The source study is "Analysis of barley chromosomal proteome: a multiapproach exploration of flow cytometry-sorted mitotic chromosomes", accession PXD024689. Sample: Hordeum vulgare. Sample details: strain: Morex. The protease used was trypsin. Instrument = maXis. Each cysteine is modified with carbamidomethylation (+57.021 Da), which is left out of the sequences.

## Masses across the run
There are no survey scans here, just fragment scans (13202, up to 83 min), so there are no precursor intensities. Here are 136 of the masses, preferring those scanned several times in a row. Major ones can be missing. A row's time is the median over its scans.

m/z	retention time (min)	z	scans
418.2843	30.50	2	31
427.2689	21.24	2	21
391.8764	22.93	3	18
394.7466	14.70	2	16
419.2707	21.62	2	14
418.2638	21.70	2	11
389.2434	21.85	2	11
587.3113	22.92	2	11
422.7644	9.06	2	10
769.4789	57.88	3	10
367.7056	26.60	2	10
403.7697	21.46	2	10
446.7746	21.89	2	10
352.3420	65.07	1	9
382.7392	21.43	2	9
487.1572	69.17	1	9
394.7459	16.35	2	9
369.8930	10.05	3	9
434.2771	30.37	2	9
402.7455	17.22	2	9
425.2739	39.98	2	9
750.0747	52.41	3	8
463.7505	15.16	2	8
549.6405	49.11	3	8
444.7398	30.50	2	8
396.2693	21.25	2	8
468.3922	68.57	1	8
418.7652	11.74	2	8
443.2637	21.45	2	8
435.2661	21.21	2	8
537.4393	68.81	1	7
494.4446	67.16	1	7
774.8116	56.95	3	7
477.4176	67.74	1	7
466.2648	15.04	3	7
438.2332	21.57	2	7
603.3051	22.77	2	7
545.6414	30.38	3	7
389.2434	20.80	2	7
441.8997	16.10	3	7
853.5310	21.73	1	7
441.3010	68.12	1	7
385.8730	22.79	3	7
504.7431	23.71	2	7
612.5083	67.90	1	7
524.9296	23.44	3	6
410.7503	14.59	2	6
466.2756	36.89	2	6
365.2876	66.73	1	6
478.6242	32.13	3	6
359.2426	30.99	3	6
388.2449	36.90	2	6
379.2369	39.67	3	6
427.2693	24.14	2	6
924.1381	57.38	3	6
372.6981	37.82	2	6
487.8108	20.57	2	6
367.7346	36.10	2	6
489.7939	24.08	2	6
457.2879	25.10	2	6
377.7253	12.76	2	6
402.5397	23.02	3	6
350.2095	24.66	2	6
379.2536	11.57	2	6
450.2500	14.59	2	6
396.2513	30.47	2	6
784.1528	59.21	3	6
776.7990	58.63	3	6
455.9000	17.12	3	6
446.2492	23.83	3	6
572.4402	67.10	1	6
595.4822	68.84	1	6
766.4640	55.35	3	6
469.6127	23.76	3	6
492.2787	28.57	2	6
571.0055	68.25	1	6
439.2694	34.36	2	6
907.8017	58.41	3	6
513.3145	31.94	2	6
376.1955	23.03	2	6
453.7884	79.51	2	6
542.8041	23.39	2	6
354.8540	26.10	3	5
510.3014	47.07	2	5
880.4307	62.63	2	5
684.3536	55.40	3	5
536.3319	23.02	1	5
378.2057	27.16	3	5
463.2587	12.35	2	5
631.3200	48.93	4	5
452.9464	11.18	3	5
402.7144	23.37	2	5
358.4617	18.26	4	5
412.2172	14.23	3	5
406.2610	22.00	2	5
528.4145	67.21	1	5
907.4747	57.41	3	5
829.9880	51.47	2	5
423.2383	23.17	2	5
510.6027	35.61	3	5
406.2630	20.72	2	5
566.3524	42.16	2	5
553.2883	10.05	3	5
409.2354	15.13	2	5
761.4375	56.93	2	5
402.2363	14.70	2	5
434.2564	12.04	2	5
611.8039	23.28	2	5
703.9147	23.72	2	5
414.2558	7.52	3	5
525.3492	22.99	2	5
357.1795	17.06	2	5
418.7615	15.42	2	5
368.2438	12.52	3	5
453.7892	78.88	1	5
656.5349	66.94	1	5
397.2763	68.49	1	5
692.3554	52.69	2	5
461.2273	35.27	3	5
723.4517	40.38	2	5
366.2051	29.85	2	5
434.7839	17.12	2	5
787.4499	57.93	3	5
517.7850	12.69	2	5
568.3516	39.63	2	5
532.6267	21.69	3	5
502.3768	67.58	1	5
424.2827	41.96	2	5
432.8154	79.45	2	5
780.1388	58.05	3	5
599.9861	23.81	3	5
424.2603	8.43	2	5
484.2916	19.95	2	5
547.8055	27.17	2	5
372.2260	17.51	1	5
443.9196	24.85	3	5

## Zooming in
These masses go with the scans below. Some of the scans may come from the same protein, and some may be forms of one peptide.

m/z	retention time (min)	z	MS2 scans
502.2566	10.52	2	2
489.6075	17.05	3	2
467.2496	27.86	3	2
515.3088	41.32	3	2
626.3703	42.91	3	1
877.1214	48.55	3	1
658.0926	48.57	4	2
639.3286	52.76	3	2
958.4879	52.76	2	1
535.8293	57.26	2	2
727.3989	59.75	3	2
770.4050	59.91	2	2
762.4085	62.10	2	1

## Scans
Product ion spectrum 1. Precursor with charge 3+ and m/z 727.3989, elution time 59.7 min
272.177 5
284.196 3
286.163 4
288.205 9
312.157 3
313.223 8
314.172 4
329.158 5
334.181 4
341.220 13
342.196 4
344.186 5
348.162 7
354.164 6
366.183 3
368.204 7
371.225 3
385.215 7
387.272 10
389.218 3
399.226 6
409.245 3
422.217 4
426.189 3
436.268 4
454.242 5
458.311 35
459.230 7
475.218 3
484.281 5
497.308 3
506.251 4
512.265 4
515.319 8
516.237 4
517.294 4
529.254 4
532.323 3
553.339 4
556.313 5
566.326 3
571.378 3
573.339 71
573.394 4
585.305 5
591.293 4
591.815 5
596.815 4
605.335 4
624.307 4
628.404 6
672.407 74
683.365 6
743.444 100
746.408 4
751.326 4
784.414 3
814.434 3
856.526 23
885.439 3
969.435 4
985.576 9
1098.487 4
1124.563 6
Peaks accounted for: y2 (288.205), y3 (387.272), y4 (458.311), y5 (573.339), y6 (672.407), y7 (743.444), y8 (856.526), y9 (985.576), b7 (814.434), b9 (1124.563), y5-NH3 (556.313), y9-H2O++ (484.281), internal LAV (284.196), internal AEL (314.172), internal LAVD (399.226)
Peptide: ILSQDKEYFAELAVDAVLR - very strong
Protein: T-complex protein 1 subunit beta (LOC123449342, A0A8I6XSH5)

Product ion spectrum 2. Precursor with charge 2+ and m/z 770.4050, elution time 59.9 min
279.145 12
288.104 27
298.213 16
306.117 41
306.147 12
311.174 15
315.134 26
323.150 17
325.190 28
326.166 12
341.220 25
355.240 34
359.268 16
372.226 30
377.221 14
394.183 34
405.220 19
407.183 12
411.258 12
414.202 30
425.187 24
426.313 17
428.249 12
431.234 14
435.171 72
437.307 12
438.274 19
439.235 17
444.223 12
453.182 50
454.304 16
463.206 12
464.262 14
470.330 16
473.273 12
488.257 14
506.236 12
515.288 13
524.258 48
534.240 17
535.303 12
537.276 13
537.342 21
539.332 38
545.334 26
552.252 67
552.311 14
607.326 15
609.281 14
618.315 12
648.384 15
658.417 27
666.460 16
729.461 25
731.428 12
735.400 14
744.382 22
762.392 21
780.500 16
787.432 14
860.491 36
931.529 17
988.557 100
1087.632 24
Peaks accounted for: y3 (359.268), y5 (545.334), y6 (658.417), y7 (729.461), y8 (860.491), y9 (931.529), y10 (988.557), y11 (1087.632), b3 (306.117), b4 (453.182), b5 (552.252), b6 (609.281), y11-H2O++ (535.303), b3-H2O (288.104), b4-H2O (435.171), b5-CH4SO (488.257), b5-H2O (534.240), a4 (425.187), a5 (524.258), internal ASF (306.147)
Peptide: M(ox)ASFVGAMAIADLVK - very strong
Protein: T-complex protein 1 subunit beta (LOC123449342, A0A8I6XSH5)

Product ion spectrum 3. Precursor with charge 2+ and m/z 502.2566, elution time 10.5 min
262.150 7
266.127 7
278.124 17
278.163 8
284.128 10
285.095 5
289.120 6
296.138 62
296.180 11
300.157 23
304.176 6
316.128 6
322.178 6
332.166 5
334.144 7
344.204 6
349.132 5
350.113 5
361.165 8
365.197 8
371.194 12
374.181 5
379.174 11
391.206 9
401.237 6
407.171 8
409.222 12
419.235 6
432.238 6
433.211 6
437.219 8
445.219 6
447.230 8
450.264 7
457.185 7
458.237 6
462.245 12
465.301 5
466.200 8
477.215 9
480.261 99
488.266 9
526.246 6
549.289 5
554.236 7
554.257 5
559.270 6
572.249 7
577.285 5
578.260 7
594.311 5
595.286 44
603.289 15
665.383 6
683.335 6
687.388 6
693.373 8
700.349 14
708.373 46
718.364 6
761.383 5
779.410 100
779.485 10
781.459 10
Peaks accounted for: y2 (262.150), y4 (480.261), y6 (708.373), y7 (779.410), b3 (296.138), b4 (409.222), b6 (595.286), y4-H2O (462.245), y5-NH3 (578.260), b3-H2O (278.124), internal AID (300.157), internal DAF (334.144), internal AIDA (371.194), internal HAID (437.219), internal IDAF (447.230)
Peptide: SHAIDAFSR - very strong
Protein: T-complex protein 1 subunit beta (LOC123449342, A0A8I6XSH5)

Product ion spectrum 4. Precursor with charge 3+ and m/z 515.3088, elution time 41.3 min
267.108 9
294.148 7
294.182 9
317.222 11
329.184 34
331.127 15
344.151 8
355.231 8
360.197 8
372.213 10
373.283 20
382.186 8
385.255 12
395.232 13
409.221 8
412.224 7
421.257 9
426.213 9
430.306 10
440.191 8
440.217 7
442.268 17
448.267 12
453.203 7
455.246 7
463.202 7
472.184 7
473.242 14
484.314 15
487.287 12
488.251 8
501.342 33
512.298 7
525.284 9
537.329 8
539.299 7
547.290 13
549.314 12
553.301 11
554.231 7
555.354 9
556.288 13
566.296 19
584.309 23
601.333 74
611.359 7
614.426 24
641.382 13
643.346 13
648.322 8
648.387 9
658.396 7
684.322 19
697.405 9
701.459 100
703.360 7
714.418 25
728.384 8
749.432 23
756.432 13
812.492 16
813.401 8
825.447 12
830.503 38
Peaks accounted for: y3 (373.283), y4 (501.342), y5 (614.426), y6 (701.459), y7 (830.503), b5 (487.287), b6 (601.333), b7 (714.418), y4-NH3 (484.314), y7-H2O (812.492), b6-NH3 (584.309), b8-H2O (825.447), internal TNL (329.184), internal SIQI (442.268)
Peptide: LKGSTNLESIQILK - very strong
Protein: T-complex protein 1 subunit beta (LOC123449342, A0A8I6XSH5)

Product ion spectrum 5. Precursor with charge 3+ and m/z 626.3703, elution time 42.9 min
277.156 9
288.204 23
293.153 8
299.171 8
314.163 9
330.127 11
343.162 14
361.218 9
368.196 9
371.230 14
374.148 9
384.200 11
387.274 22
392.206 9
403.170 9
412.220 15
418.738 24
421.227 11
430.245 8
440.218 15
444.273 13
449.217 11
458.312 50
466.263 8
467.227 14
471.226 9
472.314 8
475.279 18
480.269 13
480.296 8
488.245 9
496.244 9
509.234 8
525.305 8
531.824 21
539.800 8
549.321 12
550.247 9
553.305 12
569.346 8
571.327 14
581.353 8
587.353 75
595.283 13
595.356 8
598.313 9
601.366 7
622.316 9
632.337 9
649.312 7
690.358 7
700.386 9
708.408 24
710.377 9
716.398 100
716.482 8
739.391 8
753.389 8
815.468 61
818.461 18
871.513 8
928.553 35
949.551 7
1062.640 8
Peaks accounted for: y2 (288.204), y3 (387.274), y4 (458.312), y5 (587.353), y6 (716.398), y7 (815.468), y8 (928.553), y14++ (818.461), b3 (371.230), b6 (708.408), b7++ (418.738), b8 (949.551), b8++ (475.279), b9 (1062.640), b9++ (531.824), b10++ (581.353), y5-H2O (569.346), internal EVTH (467.227)
Peptide: LKEVTHQLLVEEAVLR - very strong
Protein: DDT domain-containing protein (LOC123426785, A0A8I6WNL1)

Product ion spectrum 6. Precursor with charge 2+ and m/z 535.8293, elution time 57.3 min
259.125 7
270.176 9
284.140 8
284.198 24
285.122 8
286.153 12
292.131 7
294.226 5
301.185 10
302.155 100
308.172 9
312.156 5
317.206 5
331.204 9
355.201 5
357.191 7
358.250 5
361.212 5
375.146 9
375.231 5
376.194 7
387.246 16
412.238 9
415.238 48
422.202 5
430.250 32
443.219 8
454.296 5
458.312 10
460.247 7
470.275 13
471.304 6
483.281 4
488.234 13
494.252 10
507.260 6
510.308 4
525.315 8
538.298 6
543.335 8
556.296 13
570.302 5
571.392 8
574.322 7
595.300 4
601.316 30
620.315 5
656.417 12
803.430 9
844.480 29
Peaks accounted for: y3 (430.250), y4 (543.335), y5 (656.417), y7 (844.480), b3 (284.198), b4 (415.238), y3-H2O (412.238), b5-H2O (510.308), a4 (387.246), internal IGM (302.155)
Peptide: LIGMILWPK - very strong
Protein: phosphoribosylanthranilate isomerase (F2CRE1)

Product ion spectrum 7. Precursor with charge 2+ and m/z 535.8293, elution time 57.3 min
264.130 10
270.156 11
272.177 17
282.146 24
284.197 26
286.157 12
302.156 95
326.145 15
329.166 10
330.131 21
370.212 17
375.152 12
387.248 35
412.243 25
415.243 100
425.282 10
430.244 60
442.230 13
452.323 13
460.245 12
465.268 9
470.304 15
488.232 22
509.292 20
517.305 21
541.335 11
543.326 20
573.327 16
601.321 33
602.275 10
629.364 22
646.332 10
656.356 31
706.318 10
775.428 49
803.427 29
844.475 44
Same precursor as scan 6 and at about the same time. Recurring here: scan 6's b3, b4, y3, y4 and y7.
Peaks accounted for: y3 (430.244), y4 (543.326), y7 (844.475), b3 (284.197), b4 (415.243), internal IGM (302.156)
Peptide: LIGMILWPK - very strong
Protein: phosphoribosylanthranilate isomerase (F2CRE1)

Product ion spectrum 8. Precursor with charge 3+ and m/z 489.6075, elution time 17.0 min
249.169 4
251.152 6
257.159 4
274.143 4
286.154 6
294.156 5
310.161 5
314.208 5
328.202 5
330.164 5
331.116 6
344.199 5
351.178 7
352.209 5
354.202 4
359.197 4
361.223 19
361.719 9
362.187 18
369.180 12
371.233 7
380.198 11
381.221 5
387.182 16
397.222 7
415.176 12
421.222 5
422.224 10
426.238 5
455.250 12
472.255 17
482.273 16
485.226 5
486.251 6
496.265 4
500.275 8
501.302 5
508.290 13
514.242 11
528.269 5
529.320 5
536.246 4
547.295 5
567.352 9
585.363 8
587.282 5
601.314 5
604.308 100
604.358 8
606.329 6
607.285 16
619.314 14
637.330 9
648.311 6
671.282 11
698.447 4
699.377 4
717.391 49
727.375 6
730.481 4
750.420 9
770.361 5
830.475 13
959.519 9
Peaks accounted for: y3 (361.223), y5 (604.308), y6 (717.391), y6++ (359.197), y7 (830.475), y8 (959.519), b2 (251.152), b3 (380.198), b4 (508.290), b5 (637.330), b6 (750.420), y2-NH3 (257.159), y3-NH3 (344.199), y4-NH3 (472.255), y5-NH3 (587.282), y6-H2O (699.377), b3-H2O (362.187), b5-H2O (619.314), b5-H2O++ (310.161), internal LEK (371.233), internal LEKE (500.275)
Peptide: HLEKELLDQSVR - very strong
Protein: DDT domain-containing protein (LOC123426785, A0A8I6WNL1)

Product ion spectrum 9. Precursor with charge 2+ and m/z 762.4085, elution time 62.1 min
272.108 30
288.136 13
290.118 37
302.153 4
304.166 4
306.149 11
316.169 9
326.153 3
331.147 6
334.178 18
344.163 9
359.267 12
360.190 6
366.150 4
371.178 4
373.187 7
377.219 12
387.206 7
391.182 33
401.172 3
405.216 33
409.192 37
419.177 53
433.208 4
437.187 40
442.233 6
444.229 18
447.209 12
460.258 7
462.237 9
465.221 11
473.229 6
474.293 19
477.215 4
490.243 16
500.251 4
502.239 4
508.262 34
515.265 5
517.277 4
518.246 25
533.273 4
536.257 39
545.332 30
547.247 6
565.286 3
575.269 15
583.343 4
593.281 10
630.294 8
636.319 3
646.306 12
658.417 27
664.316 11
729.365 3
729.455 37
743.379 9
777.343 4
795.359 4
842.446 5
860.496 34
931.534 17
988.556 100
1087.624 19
Against scan 2, the neutral mass is about 15.99 Da lighter. The peaks in common include that scan's y3, y5, y6, y7, y8, y9, y10 and y11. Shifted by that mass: that scan's b3 to 290.118, b4 to 437.187, b5 to 536.257, b6 to 593.281.
Peaks accounted for: y3 (359.267), y4 (474.293), y5 (545.332), y6 (658.417), y7 (729.455), y8 (860.496), y9 (931.534), y10 (988.556), y11 (1087.624), b3 (290.118), b4 (437.187), b5 (536.257), b6 (593.281), b7 (664.316), b8 (795.359), b3-H2O (272.108), b4-H2O (419.177), b5-H2O (518.246), b6-H2O (575.269), b7-H2O (646.306), b8-H2O (777.343), a4 (409.192), a5 (508.262), a6 (565.286), a7 (636.319), internal ASF-H2O (288.136), internal FVG (304.166), internal ASF (306.149), internal MAI (316.169), internal GAMA (331.147), internal SFV (334.178), internal AMAI (387.206), internal ASFV (405.216)
Peptide: MASFVGAMAIADLVK - very strong
Protein: T-complex protein 1 subunit beta (LOC123449342, A0A8I6XSH5)

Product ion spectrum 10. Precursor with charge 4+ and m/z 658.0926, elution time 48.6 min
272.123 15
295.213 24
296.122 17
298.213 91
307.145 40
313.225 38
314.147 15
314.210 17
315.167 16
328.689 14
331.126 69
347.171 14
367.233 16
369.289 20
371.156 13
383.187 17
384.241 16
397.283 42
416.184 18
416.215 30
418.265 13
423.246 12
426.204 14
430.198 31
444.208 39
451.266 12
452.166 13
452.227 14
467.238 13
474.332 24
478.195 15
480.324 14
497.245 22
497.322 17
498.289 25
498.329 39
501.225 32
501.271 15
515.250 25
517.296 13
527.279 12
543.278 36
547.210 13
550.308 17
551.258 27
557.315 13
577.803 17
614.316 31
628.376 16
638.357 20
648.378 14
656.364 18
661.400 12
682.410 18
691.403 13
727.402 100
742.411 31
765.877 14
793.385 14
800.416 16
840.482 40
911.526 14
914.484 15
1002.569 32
Peaks accounted for: y2 (307.145), y3 (444.208), y4 (501.225), y5 (614.316), y6 (742.411), y10++ (577.803), y13++ (765.877), b3 (298.213), b4 (397.283), b5 (498.329), b8 (727.402), b9 (840.482), b10 (911.526), b5-H2O (480.324), a4 (369.289), internal LVT (314.210), internal VTGG (315.167), internal TGGD (331.126), internal TFDN (478.195)
Peptide: LALVTGGDIASTFDNPESVKLGHCK - very strong
Protein: T-complex protein 1 subunit beta (LOC123449342, A0A8I6XSH5)

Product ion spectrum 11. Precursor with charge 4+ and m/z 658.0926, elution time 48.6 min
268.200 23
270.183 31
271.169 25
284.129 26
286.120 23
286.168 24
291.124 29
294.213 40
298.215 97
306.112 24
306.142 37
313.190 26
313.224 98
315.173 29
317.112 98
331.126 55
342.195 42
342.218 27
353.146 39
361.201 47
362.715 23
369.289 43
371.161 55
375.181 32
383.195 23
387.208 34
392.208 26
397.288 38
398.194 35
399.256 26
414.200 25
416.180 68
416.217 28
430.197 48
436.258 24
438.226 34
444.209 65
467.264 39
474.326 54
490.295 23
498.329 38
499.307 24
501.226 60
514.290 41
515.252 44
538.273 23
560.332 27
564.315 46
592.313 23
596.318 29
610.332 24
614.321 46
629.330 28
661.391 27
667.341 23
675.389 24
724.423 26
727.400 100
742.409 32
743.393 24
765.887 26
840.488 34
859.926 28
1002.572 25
The same precursor as scan 10 and at about the same time. The peaks in common include scan 10's b5, b8, b9, y3, y4, y5, y6 and y13++.
Peaks accounted for: y3 (444.209), y4 (501.226), y5 (614.321), y6 (742.409), y13++ (765.887), y15++ (859.926), b3 (298.215), b4 (397.288), b5 (498.329), b8 (727.400), b9 (840.488), a4 (369.289), internal TGGD (331.126)
Peptide: LALVTGGDIASTFDNPESVKLGHCK - strong
Protein: T-complex protein 1 subunit beta (LOC123449342, A0A8I6XSH5)

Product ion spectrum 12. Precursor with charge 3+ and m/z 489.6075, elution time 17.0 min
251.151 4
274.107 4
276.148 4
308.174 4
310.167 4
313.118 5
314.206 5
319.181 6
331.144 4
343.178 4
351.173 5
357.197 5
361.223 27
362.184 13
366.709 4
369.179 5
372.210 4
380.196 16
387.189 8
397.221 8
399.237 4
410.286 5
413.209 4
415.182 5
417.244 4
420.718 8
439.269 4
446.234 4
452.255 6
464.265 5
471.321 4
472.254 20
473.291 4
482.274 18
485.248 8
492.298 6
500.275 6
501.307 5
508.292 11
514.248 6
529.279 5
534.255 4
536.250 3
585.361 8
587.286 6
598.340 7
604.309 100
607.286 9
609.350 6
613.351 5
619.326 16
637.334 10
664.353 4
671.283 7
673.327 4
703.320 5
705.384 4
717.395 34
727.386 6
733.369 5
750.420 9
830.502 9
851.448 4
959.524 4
Same precursor as scan 8 and at about the same time. Shared peaks include scan 8's b3, b4, b5, b6, y3, y5, y6 and y8.
Peaks accounted for: y3 (361.223), y5 (604.309), y6 (717.395), y8 (959.524), b2 (251.151), b3 (380.196), b4 (508.292), b5 (637.334), b6 (750.420), y4-NH3 (472.254), y5-NH3 (587.286), b3-H2O (362.184), b5-H2O (619.326), b5-H2O++ (310.167), b6-H2O++ (366.709), internal EKE-H2O (369.179), internal EKE (387.189), internal LEKE (500.275)
Peptide: HLEKELLDQSVR - very strong
Protein: DDT domain-containing protein (LOC123426785, A0A8I6WNL1)

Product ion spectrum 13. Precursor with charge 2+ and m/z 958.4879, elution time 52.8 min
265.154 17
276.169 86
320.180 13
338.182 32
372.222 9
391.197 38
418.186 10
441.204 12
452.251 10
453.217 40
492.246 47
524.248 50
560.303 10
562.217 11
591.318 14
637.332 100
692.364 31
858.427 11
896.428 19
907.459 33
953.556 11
Peaks accounted for: y2 (276.169), y3 (391.197), y4 (492.246), y5 (591.318), y6 (692.364), y8 (907.459), y10++ (560.303), y15++ (858.427), b3 (338.182), b4 (453.217), b5 (524.248), b6 (637.332), b8 (896.428), b3-H2O (320.180)
Peptide: SLHDALCVLSQTVTDTR - very strong
Protein: T-complex protein 1 subunit beta (LOC123449342, A0A8I6XSH5)

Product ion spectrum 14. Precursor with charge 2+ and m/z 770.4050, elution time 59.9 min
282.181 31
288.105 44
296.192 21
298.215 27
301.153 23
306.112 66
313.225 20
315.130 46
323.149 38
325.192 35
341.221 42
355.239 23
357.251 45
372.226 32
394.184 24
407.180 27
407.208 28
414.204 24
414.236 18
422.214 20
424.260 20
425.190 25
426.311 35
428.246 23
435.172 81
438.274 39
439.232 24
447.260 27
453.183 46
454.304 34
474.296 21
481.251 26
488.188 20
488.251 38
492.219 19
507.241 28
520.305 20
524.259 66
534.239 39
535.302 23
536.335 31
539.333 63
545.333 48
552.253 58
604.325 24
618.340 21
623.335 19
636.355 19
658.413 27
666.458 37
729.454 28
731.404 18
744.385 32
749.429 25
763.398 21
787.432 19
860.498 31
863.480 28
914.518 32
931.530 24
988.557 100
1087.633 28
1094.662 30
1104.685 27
Same precursor as scan 2 and at about the same time. Shared peaks include that scan's b5, y5, y6, y7, y8, y9, y10 and y11.
Peaks accounted for: y4 (474.296), y5 (545.333), y6 (658.413), y7 (729.454), y8 (860.498), y9 (931.530), y10 (988.557), y11 (1087.633), b3 (306.112), b4 (453.183), b5 (552.253), y9-NH3 (914.518), b3-H2O (288.105), b4-H2O (435.172), b5-CH4SO (488.251), b5-H2O (534.239), a4 (425.190), a5 (524.259)
Peptide: M(ox)ASFVGAMAIADLVK - very strong
Protein: T-complex protein 1 subunit beta (LOC123449342, A0A8I6XSH5)

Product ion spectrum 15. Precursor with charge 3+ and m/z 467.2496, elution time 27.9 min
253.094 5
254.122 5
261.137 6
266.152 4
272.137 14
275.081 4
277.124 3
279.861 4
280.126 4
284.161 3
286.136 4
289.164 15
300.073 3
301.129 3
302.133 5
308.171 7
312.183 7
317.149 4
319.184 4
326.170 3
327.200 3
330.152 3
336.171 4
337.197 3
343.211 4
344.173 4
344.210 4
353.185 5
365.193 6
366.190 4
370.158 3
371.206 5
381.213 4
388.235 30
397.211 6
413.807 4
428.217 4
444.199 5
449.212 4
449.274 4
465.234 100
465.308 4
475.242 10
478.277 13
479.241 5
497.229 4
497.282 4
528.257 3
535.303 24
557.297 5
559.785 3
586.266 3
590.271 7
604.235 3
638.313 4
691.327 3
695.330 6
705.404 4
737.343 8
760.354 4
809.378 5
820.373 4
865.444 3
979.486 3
Peaks accounted for: y2 (289.164), y3 (388.235), y4 (535.303), y5 (695.330), y6 (809.378), y8 (979.486), b5 (478.277), b7 (705.404), b8 (865.444), y2-NH3 (272.137), y3-NH3 (371.206), b7-H2O++ (344.210), internal IGH (308.171)
Peptide: IIGHGINCFVNR - very strong
Protein: T-complex protein 1 subunit beta (LOC123449342, A0A8I6XSH5)

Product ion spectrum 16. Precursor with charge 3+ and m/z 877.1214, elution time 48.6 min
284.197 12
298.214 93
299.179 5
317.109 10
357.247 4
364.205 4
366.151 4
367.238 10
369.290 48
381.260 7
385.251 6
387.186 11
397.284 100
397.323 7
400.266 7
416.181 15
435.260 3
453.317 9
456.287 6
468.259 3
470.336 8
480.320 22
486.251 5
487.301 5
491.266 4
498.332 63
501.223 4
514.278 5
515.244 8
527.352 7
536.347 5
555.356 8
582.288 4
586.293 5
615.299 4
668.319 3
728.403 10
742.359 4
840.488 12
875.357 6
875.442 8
The same neutral mass as scan 10, at another charge and at about the same time. Recurring here: that scan's b3, b4, b5, b9 and y4.
Peaks accounted for: y4 (501.223), b3 (298.214), b4 (397.284), b5 (498.332), b6 (555.356), b9 (840.488), b5-H2O (480.320), a4 (369.290), a5 (470.336), internal ALV (284.197)
Peptide: LALVTGGDIASTFDNPESVKLGHCK - strong
Protein: T-complex protein 1 subunit beta (LOC123449342, A0A8I6XSH5)

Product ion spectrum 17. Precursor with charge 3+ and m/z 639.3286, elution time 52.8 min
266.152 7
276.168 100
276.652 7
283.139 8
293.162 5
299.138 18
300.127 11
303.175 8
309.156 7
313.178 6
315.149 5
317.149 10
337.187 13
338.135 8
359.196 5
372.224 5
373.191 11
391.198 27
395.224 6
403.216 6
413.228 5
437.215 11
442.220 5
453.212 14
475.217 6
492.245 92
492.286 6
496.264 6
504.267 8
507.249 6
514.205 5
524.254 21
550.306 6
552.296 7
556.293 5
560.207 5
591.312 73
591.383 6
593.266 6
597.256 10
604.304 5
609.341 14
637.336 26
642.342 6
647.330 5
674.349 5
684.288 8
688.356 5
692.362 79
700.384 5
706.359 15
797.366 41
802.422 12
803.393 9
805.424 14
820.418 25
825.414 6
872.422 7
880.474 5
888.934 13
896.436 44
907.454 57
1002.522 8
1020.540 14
The same neutral mass as scan 13, at another charge and at about the same time. Recurring here: scan 13's b6, b8, y2, y3, y4, y5, y6 and y8.
Peaks accounted for: y2 (276.168), y3 (391.198), y4 (492.245), y5 (591.312), y6 (692.362), y7 (820.418), y8 (907.454), y9 (1020.540), b4 (453.212), b5 (524.254), b6 (637.336), b7 (797.366), b8 (896.436), y4-NH3 (475.217), y6-H2O (674.349), y7-NH3 (803.393), y9-H2O (1002.522), y12-NH3++ (688.356), b9-H2O++ (496.264), a6 (609.341), internal SQT-H2O (299.138), internal SQT (317.149), internal LCV (373.191), internal LHDA (437.215)
Peptide: SLHDALCVLSQTVTDTR - very strong
Protein: T-complex protein 1 subunit beta (LOC123449342, A0A8I6XSH5)

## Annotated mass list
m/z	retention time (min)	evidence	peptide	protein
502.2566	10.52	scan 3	SHAIDAFSR	T-complex protein 1 subunit beta (A0A8I6XSH5)
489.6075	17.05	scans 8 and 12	HLEKELLDQSVR	DDT domain-containing protein (A0A8I6WNL1)
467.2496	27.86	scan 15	IIGHGINCFVNR	T-complex protein 1 subunit beta (A0A8I6XSH5)
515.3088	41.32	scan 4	LKGSTNLESIQILK	T-complex protein 1 subunit beta (A0A8I6XSH5)
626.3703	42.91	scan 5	LKEVTHQLLVEEAVLR	DDT domain-containing protein (A0A8I6WNL1)
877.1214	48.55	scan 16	LALVTGGDIASTFDNPESVKLGHCK	T-complex protein 1 subunit beta (A0A8I6XSH5)
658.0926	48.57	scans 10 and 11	LALVTGGDIASTFDNPESVKLGHCK	T-complex protein 1 subunit beta (A0A8I6XSH5)
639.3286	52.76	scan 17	SLHDALCVLSQTVTDTR	T-complex protein 1 subunit beta (A0A8I6XSH5)
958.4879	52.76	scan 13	SLHDALCVLSQTVTDTR	T-complex protein 1 subunit beta (A0A8I6XSH5)
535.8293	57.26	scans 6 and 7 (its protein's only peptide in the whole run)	LIGMILWPK	phosphoribosylanthranilate isomerase (F2CRE1) (rests on one peptide)
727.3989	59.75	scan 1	ILSQDKEYFAELAVDAVLR	T-complex protein 1 subunit beta (A0A8I6XSH5)
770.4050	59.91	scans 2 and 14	M(ox)ASFVGAMAIADLVK	T-complex protein 1 subunit beta (A0A8I6XSH5)
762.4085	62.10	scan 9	MASFVGAMAIADLVK	T-complex protein 1 subunit beta (A0A8I6XSH5)

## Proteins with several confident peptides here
- Scans 1, 2, 3, 4, 9, 10, 11, 13, 14, 15, 16 and 17: 7 peptides of T-complex protein 1 subunit beta (LOC123449342, A0A8I6XSH5). These scans cover residues 19-33, 164-196, 275-286, 316-340, 382-398 and 426-434 of its 525 residues.
- Scans 5, 8 and 12: 2 peptides of DDT domain-containing protein (LOC123426785, A0A8I6WNL1). These scans cover residues 495-506 and 583-598 of its 637 residues.